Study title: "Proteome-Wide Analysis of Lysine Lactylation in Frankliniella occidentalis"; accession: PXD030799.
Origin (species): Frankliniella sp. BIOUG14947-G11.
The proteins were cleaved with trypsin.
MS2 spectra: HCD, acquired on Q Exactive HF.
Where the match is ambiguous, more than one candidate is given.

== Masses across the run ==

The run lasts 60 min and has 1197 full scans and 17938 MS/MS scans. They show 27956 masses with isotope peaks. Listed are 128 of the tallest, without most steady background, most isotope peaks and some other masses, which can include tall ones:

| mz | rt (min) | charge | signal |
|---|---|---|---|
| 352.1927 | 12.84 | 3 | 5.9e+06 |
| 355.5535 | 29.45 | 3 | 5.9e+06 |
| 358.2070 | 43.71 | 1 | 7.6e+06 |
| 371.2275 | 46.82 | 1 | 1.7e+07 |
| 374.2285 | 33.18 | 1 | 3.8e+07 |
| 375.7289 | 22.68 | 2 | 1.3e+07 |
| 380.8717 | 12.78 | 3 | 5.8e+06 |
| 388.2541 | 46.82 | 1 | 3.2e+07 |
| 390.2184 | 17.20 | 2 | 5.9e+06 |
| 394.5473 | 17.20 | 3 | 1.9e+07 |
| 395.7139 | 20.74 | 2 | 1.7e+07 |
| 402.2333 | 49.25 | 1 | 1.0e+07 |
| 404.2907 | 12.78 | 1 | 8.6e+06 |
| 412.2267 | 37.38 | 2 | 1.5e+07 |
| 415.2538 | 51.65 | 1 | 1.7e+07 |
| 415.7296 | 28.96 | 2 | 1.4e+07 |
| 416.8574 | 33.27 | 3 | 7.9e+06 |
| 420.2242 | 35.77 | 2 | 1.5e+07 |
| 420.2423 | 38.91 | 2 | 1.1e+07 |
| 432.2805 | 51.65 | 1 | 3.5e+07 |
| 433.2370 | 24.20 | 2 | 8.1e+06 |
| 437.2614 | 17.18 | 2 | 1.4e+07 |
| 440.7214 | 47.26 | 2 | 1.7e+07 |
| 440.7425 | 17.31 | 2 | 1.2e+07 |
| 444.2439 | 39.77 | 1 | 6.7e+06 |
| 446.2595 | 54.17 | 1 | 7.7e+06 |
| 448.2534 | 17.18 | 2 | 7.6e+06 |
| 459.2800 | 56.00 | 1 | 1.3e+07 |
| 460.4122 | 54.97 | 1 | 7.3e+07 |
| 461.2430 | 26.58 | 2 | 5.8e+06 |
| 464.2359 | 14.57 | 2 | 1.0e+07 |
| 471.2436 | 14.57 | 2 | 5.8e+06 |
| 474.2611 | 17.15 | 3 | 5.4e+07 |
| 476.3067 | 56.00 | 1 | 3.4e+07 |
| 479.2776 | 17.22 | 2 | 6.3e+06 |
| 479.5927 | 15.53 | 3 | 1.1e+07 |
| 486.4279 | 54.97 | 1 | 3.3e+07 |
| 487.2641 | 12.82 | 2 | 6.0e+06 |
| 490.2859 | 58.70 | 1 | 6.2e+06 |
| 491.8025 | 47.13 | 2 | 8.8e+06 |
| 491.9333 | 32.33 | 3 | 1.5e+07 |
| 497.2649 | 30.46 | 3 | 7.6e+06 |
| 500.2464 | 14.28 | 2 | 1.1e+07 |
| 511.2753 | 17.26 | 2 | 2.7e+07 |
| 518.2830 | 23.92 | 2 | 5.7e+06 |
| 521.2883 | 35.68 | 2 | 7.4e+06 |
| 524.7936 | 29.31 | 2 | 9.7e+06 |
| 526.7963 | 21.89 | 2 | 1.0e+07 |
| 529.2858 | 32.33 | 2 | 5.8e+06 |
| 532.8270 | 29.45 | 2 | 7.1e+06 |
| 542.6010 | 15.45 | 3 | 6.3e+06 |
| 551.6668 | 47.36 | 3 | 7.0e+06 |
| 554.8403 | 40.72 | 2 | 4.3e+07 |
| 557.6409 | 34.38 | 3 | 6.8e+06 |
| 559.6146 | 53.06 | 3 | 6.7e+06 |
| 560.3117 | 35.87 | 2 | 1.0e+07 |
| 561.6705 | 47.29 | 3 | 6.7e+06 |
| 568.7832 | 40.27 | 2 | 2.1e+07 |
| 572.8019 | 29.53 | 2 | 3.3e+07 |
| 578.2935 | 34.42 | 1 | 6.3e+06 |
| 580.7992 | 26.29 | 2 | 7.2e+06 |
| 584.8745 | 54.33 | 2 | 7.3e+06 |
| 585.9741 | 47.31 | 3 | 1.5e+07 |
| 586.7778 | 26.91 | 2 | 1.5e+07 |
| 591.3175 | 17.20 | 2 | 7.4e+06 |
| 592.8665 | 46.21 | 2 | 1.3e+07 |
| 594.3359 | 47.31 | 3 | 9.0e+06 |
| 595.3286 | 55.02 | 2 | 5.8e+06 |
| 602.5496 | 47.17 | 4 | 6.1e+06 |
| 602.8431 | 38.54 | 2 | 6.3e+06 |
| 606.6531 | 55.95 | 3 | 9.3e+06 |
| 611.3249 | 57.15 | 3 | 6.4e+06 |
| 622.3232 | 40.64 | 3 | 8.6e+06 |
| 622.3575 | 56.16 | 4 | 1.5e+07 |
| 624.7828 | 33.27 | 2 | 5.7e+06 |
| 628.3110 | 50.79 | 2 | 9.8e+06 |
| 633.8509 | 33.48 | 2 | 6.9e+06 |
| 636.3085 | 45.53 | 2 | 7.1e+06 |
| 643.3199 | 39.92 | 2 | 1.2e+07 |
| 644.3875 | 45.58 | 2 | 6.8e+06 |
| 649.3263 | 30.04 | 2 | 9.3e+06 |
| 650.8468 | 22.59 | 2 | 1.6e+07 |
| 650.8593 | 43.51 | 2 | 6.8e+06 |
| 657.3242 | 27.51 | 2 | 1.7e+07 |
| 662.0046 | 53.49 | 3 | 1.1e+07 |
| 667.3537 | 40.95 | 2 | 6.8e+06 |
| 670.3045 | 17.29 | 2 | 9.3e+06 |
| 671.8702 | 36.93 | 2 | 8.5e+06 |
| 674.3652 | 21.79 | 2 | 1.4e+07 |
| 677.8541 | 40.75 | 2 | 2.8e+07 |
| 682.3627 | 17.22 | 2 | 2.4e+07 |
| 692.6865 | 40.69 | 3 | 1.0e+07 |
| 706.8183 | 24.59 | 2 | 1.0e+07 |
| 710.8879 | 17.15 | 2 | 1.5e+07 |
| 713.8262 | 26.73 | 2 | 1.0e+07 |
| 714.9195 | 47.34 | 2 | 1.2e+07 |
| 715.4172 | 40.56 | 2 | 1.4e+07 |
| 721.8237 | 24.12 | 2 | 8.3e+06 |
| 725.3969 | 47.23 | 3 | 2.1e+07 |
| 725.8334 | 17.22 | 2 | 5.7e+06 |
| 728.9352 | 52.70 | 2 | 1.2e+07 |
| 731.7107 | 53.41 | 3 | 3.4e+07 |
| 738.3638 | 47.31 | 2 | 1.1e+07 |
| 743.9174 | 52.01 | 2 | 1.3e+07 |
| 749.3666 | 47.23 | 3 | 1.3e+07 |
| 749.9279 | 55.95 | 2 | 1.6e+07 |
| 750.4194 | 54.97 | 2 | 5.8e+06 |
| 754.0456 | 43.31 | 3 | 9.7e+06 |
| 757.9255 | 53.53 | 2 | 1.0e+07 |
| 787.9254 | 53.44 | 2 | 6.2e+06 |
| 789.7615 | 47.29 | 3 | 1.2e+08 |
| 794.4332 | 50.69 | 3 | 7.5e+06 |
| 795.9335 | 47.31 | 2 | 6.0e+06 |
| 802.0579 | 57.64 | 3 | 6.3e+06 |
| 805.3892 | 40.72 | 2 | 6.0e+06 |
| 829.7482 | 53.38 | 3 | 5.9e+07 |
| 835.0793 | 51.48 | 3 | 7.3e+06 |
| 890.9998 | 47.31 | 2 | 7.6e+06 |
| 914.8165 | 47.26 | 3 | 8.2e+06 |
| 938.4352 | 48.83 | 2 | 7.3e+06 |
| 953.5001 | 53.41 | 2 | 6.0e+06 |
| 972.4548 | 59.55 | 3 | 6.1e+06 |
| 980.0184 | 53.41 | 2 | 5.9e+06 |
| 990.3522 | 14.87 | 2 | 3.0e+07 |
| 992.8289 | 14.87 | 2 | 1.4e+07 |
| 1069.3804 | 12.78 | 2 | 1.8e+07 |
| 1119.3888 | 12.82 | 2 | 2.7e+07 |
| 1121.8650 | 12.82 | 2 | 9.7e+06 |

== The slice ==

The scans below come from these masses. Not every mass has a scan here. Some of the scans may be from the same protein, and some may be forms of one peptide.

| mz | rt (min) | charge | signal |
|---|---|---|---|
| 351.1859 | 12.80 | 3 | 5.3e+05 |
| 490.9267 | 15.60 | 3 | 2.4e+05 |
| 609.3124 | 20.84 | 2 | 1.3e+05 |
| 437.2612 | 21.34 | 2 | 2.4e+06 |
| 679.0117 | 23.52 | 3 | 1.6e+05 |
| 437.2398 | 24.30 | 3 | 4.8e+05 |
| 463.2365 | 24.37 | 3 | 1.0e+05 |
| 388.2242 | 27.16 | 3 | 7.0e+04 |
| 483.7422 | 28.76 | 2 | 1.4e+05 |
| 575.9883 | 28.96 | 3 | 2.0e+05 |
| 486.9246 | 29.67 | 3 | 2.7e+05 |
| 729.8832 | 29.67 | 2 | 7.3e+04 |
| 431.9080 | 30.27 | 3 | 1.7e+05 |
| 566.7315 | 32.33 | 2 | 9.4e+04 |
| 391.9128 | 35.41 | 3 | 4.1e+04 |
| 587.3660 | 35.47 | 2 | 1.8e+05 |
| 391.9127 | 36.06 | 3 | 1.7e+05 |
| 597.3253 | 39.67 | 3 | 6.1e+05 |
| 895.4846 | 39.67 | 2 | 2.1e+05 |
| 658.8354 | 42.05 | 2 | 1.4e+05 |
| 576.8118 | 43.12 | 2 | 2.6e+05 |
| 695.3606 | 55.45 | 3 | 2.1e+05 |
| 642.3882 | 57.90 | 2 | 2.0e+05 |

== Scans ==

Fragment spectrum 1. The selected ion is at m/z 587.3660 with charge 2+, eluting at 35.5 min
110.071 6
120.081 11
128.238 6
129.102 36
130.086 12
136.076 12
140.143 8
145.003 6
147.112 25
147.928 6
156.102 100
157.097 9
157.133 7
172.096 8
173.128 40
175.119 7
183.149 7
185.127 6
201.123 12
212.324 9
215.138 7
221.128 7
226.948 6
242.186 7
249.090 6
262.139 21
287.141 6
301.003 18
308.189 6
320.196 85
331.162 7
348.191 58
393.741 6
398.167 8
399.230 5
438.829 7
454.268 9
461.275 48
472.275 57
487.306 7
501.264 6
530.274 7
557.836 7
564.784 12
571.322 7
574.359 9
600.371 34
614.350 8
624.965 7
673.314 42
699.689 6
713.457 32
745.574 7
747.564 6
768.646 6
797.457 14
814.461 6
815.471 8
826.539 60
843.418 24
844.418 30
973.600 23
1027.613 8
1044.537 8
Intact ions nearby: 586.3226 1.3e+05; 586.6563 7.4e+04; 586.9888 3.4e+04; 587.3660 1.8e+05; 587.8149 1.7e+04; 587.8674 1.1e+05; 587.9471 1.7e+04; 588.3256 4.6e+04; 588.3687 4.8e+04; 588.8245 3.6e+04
Peak labels:
147.112	y(1)+
262.139	y(2)+
472.275	y(4)+
600.371	y(5)+
713.457	y(6)+
826.539	y(7)+
973.600	y(8)+
487.306	y(8)++
348.191	b(2)+
461.275	b(3)+
574.359	b(4)+
1027.613	b(8)+
129.102	y(1)-H2O+
130.086	y(1)-NH3+
454.268	y(4)-H2O+
331.162	b(2)-NH3+
173.128	a(1)+
320.196	a(2)+
242.186	int IK
120.081	Imm-F
Proposed peptide: K(lac)FIIKPIDK (prob. 0.90)
Source protein: Moesin/ezrin/radixin homolog 1 (LOC113217228, A0A6J1TQ33, Frankliniella occidentalis)

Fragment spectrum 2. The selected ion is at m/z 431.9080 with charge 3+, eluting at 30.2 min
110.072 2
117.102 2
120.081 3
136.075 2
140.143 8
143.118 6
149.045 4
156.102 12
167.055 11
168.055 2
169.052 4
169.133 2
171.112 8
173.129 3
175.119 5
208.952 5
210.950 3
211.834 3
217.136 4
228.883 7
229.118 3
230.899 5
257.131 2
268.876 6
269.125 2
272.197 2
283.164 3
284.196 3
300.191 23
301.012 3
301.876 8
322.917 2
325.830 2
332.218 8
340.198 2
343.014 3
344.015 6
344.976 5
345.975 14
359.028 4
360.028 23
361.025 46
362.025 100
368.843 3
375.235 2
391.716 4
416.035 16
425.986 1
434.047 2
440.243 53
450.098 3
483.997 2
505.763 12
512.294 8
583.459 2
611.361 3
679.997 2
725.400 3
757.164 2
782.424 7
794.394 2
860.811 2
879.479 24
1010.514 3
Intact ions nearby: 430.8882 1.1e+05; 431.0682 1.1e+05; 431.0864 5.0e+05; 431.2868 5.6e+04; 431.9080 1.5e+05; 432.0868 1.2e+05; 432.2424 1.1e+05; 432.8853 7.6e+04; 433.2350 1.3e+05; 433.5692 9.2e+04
Peak labels:
175.119	y(1)+
375.235	y(2)+
611.361	y(4)+
725.400	y(5)+
391.716	y(6)++
879.479	y(7)+
440.243	y(7)++
1010.514	y(8)+
505.763	y(8)++
171.112	b(2)+
284.196	b(3)+
512.294	b(5)+
782.424	b(8)+
143.118	a(2)+
269.125	int PGN
110.072	Imm-H
Proposed peptide: IGIMPGNVHK(lac)R (prob. 0.90)
Source protein: Succinate--CoA ligase [ADP/GDP-forming] subunit alpha, mitochondrial (LOC113205291, A0A6J1SBL9, Frankliniella occidentalis)

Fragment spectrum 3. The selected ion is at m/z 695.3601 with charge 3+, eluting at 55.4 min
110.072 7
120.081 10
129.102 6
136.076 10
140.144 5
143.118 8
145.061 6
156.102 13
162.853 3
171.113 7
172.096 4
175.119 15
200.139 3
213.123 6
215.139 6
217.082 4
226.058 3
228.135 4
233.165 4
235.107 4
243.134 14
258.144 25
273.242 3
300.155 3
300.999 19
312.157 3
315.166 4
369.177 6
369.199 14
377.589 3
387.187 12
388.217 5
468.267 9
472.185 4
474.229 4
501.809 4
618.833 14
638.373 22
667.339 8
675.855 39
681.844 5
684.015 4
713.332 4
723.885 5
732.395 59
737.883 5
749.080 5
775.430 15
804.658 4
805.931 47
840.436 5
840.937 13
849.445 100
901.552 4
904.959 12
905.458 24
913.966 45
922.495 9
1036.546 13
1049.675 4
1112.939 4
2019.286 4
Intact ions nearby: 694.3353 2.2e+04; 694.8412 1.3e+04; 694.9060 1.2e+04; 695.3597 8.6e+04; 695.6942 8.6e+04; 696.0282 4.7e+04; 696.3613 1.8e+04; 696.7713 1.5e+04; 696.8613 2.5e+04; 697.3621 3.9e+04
Peak labels:
175.119	y(1)+
369.199	y(3)+
468.267	y(4)+
638.373	y(6)+
775.430	y(7)+
388.217	y(7)++
922.495	y(8)+
1036.546	y(9)+
618.833	y(10)++
675.855	y(11)++
732.395	y(12)++
805.931	y(13)++
849.445	y(14)++
913.966	y(15)++
145.061	b(2)+
258.144	b(3)+
387.187	b(4)+
667.339	y(11)-NH3++
723.885	y(12)-NH3++
840.436	y(14)-H2O++
840.937	y(14)-NH3++
904.959	y(15)-H2O++
369.177	b(4)-H2O+
143.118	int GL-CO
171.113	int GL
200.139	int IN-CO
215.139	int LE-CO
217.082	int ES
228.135	int IN
235.107	int SF
243.134	int LE
300.155	int GLE
315.166	int NK(lac)
110.072	Imm-H
120.081	Imm-F
905.458	y(15)-H2O++ 13C
Proposed peptide: SGLESFINK(lac)NFHGLVGHR (prob. 0.90)
Source protein: Protein disulfide-isomerase (LOC113211070, A0A6J1SW56, Frankliniella occidentalis)

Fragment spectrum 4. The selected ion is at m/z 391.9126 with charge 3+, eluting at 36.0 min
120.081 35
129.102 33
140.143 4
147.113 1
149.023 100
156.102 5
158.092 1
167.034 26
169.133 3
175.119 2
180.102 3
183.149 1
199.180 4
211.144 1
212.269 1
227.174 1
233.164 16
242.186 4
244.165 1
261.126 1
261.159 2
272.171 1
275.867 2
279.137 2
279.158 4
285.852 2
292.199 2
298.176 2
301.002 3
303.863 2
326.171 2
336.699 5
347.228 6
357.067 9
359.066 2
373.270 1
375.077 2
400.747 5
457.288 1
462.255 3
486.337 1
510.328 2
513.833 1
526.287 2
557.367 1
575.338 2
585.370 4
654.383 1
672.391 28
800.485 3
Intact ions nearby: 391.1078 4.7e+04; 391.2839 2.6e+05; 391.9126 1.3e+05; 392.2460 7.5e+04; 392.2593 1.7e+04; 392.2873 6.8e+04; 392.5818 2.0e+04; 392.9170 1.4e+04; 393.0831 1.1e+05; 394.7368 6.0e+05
Peak labels:
147.113	y(1)+
347.228	y(2)+
462.255	y(3)+
575.338	y(4)+
672.391	y(5)+
336.699	y(5)++
800.485	y(6)+
400.747	y(6)++
457.288	y(7)++
513.833	y(8)++
261.159	b(2)+
129.102	y(1)-H2O+
654.383	y(5)-H2O+
233.164	a(2)+
326.171	int PID
526.287	int PIDK(lac)
120.081	Imm-F
Proposed peptide: FIIKPIDK(lac)K (prob. 0.90)
Source protein: Moesin/ezrin/radixin homolog 1 (LOC113217228, A0A6J1TQ33, Frankliniella occidentalis)

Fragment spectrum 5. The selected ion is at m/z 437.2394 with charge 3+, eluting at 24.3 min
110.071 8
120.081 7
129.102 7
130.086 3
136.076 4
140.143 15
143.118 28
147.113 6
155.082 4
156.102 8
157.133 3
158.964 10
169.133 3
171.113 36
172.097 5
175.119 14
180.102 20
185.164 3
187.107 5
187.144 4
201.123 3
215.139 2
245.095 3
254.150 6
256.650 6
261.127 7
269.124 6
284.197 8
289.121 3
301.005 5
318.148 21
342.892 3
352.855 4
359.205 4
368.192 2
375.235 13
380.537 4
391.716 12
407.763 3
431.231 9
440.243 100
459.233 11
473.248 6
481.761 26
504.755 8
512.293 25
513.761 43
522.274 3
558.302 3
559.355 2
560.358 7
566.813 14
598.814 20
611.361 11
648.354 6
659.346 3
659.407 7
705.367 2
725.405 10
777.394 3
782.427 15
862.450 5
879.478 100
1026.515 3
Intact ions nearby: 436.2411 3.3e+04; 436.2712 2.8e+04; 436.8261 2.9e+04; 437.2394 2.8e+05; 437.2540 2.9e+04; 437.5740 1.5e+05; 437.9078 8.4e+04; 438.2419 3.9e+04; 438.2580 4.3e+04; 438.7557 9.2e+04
Compared with scan 2, this peptide measures about 15.99 Da heavier. Shared peaks include scan 2's b(3)+, y(1)+, y(2)+, y(4)+, y(5)+, y(6)++, y(7)+ and y(7)++. Moved by the same mass, divided by the ion's charge: scan 2's y(8)+ to 1026.515, y(8)++ to 513.761.
Peak labels:
175.119	y(1)+
375.235	y(2)+
512.293	y(3)+
256.650	y(3)++
611.361	y(4)+
725.405	y(5)+
782.427	y(6)+
391.716	y(6)++
879.478	y(7)+
440.243	y(7)++
1026.515	y(8)+
513.761	y(8)++
380.537	y(9)+++
598.814	y(10)++
171.113	b(2)+
284.197	b(3)+
431.231	b(4)+
862.450	y(7)-NH3+
481.761	y(8)-CH4SO++
566.813	y(10)-CH4SO++
459.233	b(9)-H2O++
143.118	a(2)+
155.082	int PG
245.095	int M(ox)P
261.127	int IM(ox)
269.124	int PGN
318.148	int GIM(ox)
368.192	int PGNV
705.367	int PGNVHK(lac)
110.071	Imm-H
Proposed peptide: IGIM(ox)PGNVHK(lac)R (prob. 0.90)
Source protein: Succinate--CoA ligase [ADP/GDP-forming] subunit alpha, mitochondrial (LOC113205291, A0A6J1SBL9, Frankliniella occidentalis)

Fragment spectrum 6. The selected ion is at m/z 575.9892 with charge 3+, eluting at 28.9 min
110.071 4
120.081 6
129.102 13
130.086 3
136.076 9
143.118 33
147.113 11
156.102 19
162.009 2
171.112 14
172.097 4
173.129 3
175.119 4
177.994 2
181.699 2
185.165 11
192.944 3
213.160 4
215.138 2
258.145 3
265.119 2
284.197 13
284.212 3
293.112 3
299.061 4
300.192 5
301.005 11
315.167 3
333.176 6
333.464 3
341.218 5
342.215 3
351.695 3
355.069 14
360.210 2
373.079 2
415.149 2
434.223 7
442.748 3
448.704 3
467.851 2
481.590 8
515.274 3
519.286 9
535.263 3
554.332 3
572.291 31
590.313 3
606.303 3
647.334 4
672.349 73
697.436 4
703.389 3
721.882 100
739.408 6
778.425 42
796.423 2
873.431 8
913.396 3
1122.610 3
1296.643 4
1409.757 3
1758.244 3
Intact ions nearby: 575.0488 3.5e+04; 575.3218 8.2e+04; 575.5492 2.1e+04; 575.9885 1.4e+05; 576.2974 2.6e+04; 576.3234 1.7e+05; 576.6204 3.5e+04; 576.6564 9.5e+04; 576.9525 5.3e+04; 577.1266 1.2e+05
Peak labels:
147.113	y(1)+
333.176	y(3)+
434.223	y(4)+
590.313	y(6)+
647.334	y(7)+
873.431	y(9)+
515.274	y(10)++
572.291	y(11)++
672.349	y(12)++
721.882	y(13)++
481.590	y(13)+++
778.425	y(14)++
519.286	y(14)+++
171.112	b(2)+
284.197	b(3)+
129.102	y(1)-H2O+
130.086	y(1)-NH3+
258.145	y(2)-H2O+
315.167	y(3)-H2O+
143.118	a(2)+
185.165	int IV-CO
213.160	int IV
300.192	int VK(lac)
Proposed peptide: GLIVK(lac)NRPEGGVTGEK (prob. 0.90)
Source protein: Malic enzyme (LOC127748649, A0A9C6XAI1, Frankliniella occidentalis)

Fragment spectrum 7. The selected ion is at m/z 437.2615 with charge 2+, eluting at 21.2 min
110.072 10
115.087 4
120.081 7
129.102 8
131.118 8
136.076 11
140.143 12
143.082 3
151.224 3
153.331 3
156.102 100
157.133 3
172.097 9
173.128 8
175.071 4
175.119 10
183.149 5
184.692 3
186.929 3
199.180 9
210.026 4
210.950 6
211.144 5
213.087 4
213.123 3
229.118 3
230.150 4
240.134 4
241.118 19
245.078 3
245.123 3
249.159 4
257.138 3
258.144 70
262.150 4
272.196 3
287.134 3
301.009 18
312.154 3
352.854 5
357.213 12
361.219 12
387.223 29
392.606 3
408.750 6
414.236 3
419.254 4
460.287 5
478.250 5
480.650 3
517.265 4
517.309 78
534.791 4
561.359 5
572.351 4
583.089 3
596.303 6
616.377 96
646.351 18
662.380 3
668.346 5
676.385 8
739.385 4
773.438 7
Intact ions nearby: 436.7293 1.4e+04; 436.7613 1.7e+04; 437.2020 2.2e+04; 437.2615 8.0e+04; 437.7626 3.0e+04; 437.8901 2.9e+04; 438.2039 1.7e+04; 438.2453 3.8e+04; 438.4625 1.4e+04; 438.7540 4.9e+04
Peak labels:
175.119	y(1)+
262.150	y(2)+
361.219	y(3)+
460.287	y(4)+
517.309	y(5)+
616.377	y(6)+
408.750	y(7)++
258.144	b(2)+
357.213	b(3)+
414.236	b(4)+
245.123	y(2)-NH3+
240.134	b(2)-H2O+
241.118	b(2)-NH3+
230.150	a(2)+
Proposed peptide: GK(lac)VGVVSR (prob. 0.90)
Source protein: Succinate--CoA ligase [ADP/GDP-forming] subunit alpha, mitochondrial (LOC113205291, A0A6J1SBL9, Frankliniella occidentalis)

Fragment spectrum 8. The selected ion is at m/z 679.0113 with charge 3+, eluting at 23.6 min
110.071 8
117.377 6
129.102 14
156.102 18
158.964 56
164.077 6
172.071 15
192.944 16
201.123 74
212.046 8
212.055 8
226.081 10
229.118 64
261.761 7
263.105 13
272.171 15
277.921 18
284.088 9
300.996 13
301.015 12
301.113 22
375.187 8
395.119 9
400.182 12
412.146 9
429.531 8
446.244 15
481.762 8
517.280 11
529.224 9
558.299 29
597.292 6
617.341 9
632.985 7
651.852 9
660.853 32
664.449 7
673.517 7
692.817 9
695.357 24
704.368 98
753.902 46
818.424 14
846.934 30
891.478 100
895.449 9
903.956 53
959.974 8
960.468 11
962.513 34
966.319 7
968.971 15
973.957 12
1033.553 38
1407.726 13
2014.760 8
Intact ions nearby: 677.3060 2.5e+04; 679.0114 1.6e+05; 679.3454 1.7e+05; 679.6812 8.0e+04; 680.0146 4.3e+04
Peak labels:
272.171	y(2)+
558.299	y(5)+
695.357	y(6)+
891.478	y(8)+
446.244	y(8)++
962.513	y(9)+
481.762	y(9)++
1033.553	y(10)+
517.280	y(10)++
617.341	y(11)++
660.853	y(12)++
1407.726	y(13)+
704.368	y(13)++
753.902	y(14)++
818.424	y(15)++
846.934	y(16)++
903.956	y(17)++
229.118	b(2)+
400.182	b(4)+
529.224	b(5)+
651.852	y(12)-H2O++
895.449	y(17)-NH3++
959.974	y(18)-NH3++
201.123	a(2)+
172.071	int NG
301.113	int ENG
375.187	int SSK(lac)
110.071	Imm-H
960.468	y(18)-NH3++ 13C
Proposed peptide: VENGEVSSK(lac)AAPVHGTQPR (prob. 0.90)
Source protein: Protein PRRC2C-like isoform X1 (LOC113213881, A0A9C6WZX5, Frankliniella occidentalis)

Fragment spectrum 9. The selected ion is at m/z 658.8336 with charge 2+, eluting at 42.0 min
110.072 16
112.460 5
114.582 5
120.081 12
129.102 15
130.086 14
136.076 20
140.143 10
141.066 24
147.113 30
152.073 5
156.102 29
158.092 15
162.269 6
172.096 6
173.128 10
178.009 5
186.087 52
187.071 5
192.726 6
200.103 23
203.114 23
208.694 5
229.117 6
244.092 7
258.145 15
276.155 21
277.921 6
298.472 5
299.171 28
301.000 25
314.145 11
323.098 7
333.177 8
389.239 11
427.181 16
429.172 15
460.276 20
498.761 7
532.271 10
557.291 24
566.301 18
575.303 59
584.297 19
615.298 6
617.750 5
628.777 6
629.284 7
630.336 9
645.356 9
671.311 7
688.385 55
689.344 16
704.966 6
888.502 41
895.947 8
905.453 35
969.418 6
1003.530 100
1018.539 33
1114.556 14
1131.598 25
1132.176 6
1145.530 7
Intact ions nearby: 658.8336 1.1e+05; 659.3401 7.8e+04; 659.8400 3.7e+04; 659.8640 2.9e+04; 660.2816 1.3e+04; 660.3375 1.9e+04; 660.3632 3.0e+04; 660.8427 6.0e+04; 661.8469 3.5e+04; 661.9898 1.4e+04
Peak labels:
147.113	y(1)+
276.155	y(2)+
389.239	y(3)+
460.276	y(4)+
575.303	y(5)+
688.385	y(6)+
888.502	y(7)+
1003.530	y(8)+
566.301	y(9)++
186.087	b(3)+
314.145	b(4)+
429.172	b(5)+
629.284	b(6)+
129.102	y(1)-H2O+
130.086	y(1)-NH3+
258.145	y(2)-H2O+
557.291	y(5)-H2O+
1114.556	y(9)-NH3+
158.092	a(3)+
187.071	int DA
200.103	int AQ
229.117	int ID
244.092	int QD
Proposed peptide: GGAQDK(lac)IDALEK (prob. 0.90)
Source protein: Succinate--CoA ligase [ADP/GDP-forming] subunit alpha, mitochondrial (LOC113205291, A0A6J1SBL9, Frankliniella occidentalis)

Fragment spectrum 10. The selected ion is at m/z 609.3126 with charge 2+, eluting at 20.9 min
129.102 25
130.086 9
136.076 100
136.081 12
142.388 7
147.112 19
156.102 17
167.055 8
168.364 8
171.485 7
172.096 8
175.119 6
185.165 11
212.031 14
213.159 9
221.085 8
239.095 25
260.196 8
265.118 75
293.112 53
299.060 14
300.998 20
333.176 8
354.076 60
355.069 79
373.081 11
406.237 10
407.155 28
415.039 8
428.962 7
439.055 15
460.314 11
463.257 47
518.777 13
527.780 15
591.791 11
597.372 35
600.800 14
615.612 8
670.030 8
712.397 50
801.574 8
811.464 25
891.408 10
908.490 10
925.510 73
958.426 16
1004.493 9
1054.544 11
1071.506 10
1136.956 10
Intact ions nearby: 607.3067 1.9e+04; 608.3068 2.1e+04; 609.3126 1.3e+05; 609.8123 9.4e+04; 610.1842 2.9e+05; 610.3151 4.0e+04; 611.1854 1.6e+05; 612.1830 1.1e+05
Peak labels:
147.112	y(1)+
260.196	y(2)+
460.314	y(3)+
597.372	y(4)+
712.397	y(5)+
811.464	y(6)+
406.237	y(6)++
925.510	y(7)+
463.257	y(7)++
1054.544	y(8)+
527.780	y(8)++
293.112	b(2)+
407.155	b(3)+
958.426	b(7)+
1071.506	b(8)+
129.102	y(1)-H2O+
130.086	y(1)-NH3+
908.490	y(7)-NH3+
518.777	y(8)-H2O++
265.118	a(2)+
600.800	parent-NH3++
136.076	Imm-Y
Proposed peptide: YENVDHK(lac)LK (prob. 0.90)
Source protein: Failed axon connections (LOC113204935, A0A6J1S634, Frankliniella occidentalis)

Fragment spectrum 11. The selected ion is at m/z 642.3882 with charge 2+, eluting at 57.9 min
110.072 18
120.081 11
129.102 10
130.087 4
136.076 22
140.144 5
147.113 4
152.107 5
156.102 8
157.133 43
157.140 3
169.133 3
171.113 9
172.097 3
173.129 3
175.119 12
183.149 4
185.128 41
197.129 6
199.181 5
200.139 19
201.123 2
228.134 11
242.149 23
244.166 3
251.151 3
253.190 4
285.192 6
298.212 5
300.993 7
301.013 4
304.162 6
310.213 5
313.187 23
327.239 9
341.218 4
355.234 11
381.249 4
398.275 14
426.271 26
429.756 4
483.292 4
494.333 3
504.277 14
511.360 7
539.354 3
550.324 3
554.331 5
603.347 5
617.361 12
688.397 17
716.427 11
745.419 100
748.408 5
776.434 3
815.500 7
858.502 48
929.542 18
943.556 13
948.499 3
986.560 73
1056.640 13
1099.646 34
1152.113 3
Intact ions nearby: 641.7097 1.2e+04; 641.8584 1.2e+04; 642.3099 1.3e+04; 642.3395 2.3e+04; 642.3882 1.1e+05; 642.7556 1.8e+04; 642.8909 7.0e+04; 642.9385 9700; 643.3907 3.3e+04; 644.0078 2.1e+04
Peak labels:
175.119	y(1)+
304.162	y(2)+
504.277	y(3)+
617.361	y(4)+
688.397	y(5)+
745.419	y(6)+
858.502	y(7)+
429.756	y(7)++
929.542	y(8)+
986.560	y(9)+
1099.646	y(10)+
550.324	y(10)++
185.128	b(2)+
298.212	b(3)+
355.234	b(4)+
426.271	b(5)+
539.354	b(6)+
157.133	a(2)+
327.239	a(4)+
398.275	a(5)+
511.360	a(6)+
171.113	int LG
242.149	int LGA
313.187	int ALGA
Proposed peptide: AILGALGALK(lac)ER (prob. 0.90)
Source protein: UDP-glycosyltransferase UGT5 (LOC113214833, A0A9C6XTN2, Frankliniella occidentalis)

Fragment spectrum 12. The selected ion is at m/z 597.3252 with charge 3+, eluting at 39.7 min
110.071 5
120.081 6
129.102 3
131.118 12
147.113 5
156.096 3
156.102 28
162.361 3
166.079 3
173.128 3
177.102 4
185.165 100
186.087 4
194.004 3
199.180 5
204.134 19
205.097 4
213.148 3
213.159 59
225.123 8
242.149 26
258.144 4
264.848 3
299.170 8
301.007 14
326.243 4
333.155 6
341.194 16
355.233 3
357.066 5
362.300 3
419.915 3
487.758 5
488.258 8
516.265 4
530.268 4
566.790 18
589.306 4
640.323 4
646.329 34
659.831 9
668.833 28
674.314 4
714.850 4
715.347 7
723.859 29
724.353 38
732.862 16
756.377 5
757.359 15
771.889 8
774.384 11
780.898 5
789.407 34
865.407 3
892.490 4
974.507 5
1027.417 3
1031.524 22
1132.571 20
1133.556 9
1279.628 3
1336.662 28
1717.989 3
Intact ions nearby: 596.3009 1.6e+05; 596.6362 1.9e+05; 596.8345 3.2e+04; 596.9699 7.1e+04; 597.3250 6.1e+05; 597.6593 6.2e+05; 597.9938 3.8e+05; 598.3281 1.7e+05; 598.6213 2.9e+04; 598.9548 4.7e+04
Peak labels:
147.113	y(1)+
204.134	y(2)+
341.194	y(3)+
488.258	y(4)+
589.306	y(5)+
646.329	y(6)+
774.384	y(7)+
974.507	y(8)+
487.758	y(8)++
1031.524	y(9)+
516.265	y(9)++
1132.571	y(10)+
566.790	y(10)++
1279.628	y(11)+
640.323	y(11)++
1336.662	y(12)+
668.833	y(12)++
732.862	y(13)++
789.407	y(14)++
213.159	b(2)+
326.243	b(3)+
129.102	y(1)-H2O+
756.377	y(7)-H2O+
757.359	y(7)-NH3+
659.831	y(12)-H2O++
723.859	y(13)-H2O++
724.353	y(13)-NH3++
780.898	y(14)-NH3++
185.165	a(2)+
177.102	int GF-CO
186.087	int QG
205.097	int GF
242.149	int IQ
258.144	int GK(lac)
299.170	int IQG
333.155	int QGF
355.233	int IIQ
110.071	Imm-H
120.081	Imm-F
Proposed peptide: VIIQGFTGK(lac)QGTFHGK (prob. 0.90)
Source protein: Succinate--CoA ligase [ADP/GDP-forming] subunit alpha, mitochondrial (LOC113205291, A0A6J1SBL9, Frankliniella occidentalis)

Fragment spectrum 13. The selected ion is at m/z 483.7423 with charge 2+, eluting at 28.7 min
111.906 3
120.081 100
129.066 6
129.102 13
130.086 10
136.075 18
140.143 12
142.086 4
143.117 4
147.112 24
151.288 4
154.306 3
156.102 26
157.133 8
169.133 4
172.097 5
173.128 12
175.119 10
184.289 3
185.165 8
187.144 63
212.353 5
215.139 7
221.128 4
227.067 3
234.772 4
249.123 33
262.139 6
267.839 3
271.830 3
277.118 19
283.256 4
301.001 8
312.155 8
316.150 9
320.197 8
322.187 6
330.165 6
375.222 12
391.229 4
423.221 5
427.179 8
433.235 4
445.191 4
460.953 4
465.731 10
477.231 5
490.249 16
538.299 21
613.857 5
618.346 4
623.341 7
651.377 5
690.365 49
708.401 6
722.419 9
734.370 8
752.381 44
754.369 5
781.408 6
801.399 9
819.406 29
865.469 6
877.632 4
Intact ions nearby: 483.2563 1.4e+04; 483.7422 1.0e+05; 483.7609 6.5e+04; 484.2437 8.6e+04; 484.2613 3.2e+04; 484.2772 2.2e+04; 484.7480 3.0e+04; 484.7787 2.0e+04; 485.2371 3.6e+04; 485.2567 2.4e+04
Peak labels:
147.112	y(1)+
262.139	y(2)+
375.222	y(3)+
490.249	y(4)+
690.365	y(5)+
819.406	y(6)+
277.118	b(2)+
477.231	b(3)+
129.102	y(1)-H2O+
130.086	y(1)-NH3+
801.399	y(6)-H2O+
249.123	a(2)+
312.155	int EK(lac)-H2O
316.150	int K(lac)D
330.165	int EK(lac)
427.179	int EK(lac)D-H2O
445.191	int EK(lac)D
120.081	Imm-F
Proposed peptide: FEK(lac)DLDK (prob. 0.90)
Source protein: Failed axon connections (LOC113204935, A0A6J1S634, Frankliniella occidentalis)

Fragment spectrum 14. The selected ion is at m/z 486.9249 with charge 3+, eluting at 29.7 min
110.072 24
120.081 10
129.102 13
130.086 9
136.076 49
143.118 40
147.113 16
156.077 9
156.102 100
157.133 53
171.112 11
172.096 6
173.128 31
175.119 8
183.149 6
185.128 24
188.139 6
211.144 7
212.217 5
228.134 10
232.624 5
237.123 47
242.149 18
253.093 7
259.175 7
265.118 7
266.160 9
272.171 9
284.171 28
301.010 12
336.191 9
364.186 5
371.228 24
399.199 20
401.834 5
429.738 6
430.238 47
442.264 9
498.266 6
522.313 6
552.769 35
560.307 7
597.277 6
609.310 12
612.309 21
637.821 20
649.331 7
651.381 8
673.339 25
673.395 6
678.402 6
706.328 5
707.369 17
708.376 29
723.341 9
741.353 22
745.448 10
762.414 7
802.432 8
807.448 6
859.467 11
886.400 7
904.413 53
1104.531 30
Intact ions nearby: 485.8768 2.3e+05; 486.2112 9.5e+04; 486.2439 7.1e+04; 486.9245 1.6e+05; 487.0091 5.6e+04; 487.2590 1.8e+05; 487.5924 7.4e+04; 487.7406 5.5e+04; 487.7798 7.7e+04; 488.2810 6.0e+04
Peak labels:
147.113	y(1)+
284.171	y(2)+
399.199	y(3)+
498.266	y(4)+
612.309	y(5)+
741.353	y(6)+
904.413	y(7)+
1104.531	y(8)+
552.769	y(8)++
609.310	y(9)++
637.821	y(10)++
673.339	y(11)++
185.128	b(2)+
242.149	b(3)+
129.102	y(1)-H2O+
130.086	y(1)-NH3+
266.160	y(2)-H2O+
723.341	y(6)-H2O+
886.400	y(7)-H2O+
157.133	a(2)+
143.118	int GI-CO
171.112	int GI
253.093	int DH
336.191	int K(lac)Y-CO
364.186	int K(lac)Y
371.228	int GIK(lac)
442.264	int AGIK(lac)
110.072	Imm-H
136.076	Imm-Y
Proposed peptide: LAGIK(lac)YENVDHK (prob. 0.90)
Source protein: Failed axon connections (LOC113204935, A0A6J1S634, Frankliniella occidentalis)

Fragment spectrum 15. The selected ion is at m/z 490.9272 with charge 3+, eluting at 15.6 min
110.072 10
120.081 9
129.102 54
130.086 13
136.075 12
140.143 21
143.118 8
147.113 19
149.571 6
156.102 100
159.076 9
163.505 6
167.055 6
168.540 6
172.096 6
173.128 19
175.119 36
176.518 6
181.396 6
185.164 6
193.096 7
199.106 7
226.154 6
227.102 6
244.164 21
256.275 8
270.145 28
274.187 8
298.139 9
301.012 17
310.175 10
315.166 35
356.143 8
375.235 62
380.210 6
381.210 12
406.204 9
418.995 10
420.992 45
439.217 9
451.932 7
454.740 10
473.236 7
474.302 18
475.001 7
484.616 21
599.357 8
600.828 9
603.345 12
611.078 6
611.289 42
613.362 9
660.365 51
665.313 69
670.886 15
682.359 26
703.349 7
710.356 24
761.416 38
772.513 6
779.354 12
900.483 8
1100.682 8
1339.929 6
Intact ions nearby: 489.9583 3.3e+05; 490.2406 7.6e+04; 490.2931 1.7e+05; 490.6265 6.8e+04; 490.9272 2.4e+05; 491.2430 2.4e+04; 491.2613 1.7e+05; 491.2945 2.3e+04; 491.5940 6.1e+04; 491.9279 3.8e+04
Peak labels:
175.119	y(1)+
274.187	y(2)+
474.302	y(3)+
603.345	y(4)+
660.365	y(5)+
761.416	y(6)+
381.210	y(6)++
611.289	b(6)+
710.356	b(7)+
406.204	b(8)++
900.483	y(8)-NH3+
682.359	a(7)+
315.166	int GGVT
Proposed peptide: NRPEGGVTGEK(lac)VR (prob. 0.90)
Source protein: Malic enzyme (LOC127748649, A0A9C6XAI1, Frankliniella occidentalis)

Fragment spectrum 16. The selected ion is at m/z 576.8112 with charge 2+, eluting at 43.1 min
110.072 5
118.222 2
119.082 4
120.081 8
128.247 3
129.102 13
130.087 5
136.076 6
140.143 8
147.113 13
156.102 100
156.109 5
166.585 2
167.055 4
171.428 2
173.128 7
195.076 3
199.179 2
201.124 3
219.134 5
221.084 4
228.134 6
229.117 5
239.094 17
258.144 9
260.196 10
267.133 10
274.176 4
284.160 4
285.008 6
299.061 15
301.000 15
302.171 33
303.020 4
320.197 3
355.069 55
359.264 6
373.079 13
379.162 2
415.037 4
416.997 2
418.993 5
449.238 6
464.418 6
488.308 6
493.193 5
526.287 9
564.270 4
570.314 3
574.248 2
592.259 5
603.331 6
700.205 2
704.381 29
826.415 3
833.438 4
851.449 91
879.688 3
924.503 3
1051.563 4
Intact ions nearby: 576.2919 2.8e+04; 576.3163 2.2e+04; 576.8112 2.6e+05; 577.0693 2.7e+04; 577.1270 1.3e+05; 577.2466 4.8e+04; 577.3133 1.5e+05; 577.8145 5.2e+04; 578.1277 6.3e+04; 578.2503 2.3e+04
Peak labels:
147.113	y(1)+
260.196	y(2)+
359.264	y(3)+
488.308	y(4)+
603.331	y(5)+
704.381	y(6)+
851.449	y(7)+
1051.563	y(8)+
526.287	y(8)++
302.171	b(2)+
449.238	b(3)+
129.102	y(1)-H2O+
130.087	y(1)-NH3+
833.438	y(7)-H2O+
284.160	b(2)-H2O+
267.133	b(4)-NH3++
274.176	a(2)+
493.193	int FTDE
120.081	Imm-F
Proposed peptide: TK(lac)FTDEVLK (prob. 0.90)
Source protein: Failed axon connections (LOC113204935, A0A6J1S634, Frankliniella occidentalis)

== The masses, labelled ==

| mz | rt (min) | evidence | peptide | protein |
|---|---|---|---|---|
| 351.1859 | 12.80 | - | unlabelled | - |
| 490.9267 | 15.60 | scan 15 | NRPEGGVTGEK(lac)VR | Malic enzyme (A0A9C6XAI1) |
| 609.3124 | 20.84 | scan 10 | YENVDHK(lac)LK | Failed axon connections (A0A6J1S634) |
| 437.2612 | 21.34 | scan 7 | GK(lac)VGVVSR | Succinate--CoA ligase [ADP/GDP-forming] subunit alpha, mitochondrial (A0A6J1SBL9) |
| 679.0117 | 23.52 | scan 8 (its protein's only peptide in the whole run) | VENGEVSSK(lac)AAPVHGTQPR | Protein PRRC2C-like isoform X1 (A0A9C6WZX5) (rests on one peptide) |
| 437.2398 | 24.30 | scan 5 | IGIM(ox)PGNVHK(lac)R | Succinate--CoA ligase [ADP/GDP-forming] subunit alpha, mitochondrial (A0A6J1SBL9) |
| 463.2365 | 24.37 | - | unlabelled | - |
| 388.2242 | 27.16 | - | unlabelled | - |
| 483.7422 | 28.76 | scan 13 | FEK(lac)DLDK | Failed axon connections (A0A6J1S634) |
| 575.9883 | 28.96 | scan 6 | GLIVK(lac)NRPEGGVTGEK | Malic enzyme (A0A9C6XAI1) |
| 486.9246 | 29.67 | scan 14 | LAGIK(lac)YENVDHK | Failed axon connections (A0A6J1S634) |
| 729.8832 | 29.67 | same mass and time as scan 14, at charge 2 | LAGIK(lac)YENVDHK | Failed axon connections (A0A6J1S634) |
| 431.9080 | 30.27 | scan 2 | IGIMPGNVHK(lac)R | Succinate--CoA ligase [ADP/GDP-forming] subunit alpha, mitochondrial (A0A6J1SBL9) |
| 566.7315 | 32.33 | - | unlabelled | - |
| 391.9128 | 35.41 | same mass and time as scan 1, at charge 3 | K(lac)FIIKPIDK | Moesin/ezrin/radixin homolog 1 (A0A6J1TQ33) |
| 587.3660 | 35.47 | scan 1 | K(lac)FIIKPIDK | Moesin/ezrin/radixin homolog 1 (A0A6J1TQ33) |
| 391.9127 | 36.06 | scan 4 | FIIKPIDK(lac)K | Moesin/ezrin/radixin homolog 1 (A0A6J1TQ33) |
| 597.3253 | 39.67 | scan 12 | VIIQGFTGK(lac)QGTFHGK | Succinate--CoA ligase [ADP/GDP-forming] subunit alpha, mitochondrial (A0A6J1SBL9) |
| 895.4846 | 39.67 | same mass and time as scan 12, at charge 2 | VIIQGFTGK(lac)QGTFHGK | Succinate--CoA ligase [ADP/GDP-forming] subunit alpha, mitochondrial (A0A6J1SBL9) |
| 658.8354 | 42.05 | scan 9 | GGAQDK(lac)IDALEK | Succinate--CoA ligase [ADP/GDP-forming] subunit alpha, mitochondrial (A0A6J1SBL9) |
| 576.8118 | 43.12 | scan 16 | TK(lac)FTDEVLK | Failed axon connections (A0A6J1S634) |
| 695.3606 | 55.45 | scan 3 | SGLESFINK(lac)NFHGLVGHR | Protein disulfide-isomerase (A0A6J1SW56) |
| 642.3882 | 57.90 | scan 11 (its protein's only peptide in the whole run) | AILGALGALK(lac)ER | UDP-glycosyltransferase UGT5 (A0A9C6XTN2) (rests on one peptide) |

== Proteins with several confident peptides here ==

- Scans 1 and 4: 2 peptides of Moesin/ezrin/radixin homolog 1 (LOC113217228, A0A6J1TQ33, Frankliniella occidentalis). These scans cover residues 254-263 of its 573 residues.
- Scans 2, 5, 7, 9 and 12: 4 peptides of Succinate--CoA ligase [ADP/GDP-forming] subunit alpha, mitochondrial (LOC113205291, A0A6J1SBL9, Frankliniella occidentalis). These scans cover residues 39-54, 164-182 and 290-301 of its 324 residues.
- Scans 6 and 15: 2 peptides of Malic enzyme (LOC127748649, A0A9C6XAI1, Frankliniella occidentalis). These scans cover residues 110-127 of its 335 residues.
- Scans 10, 13, 14 and 16: 4 peptides of Failed axon connections (LOC113204935, A0A6J1S634, Frankliniella occidentalis). These scans cover residues 111-124, 156-162 and 192-200 of its 405 residues.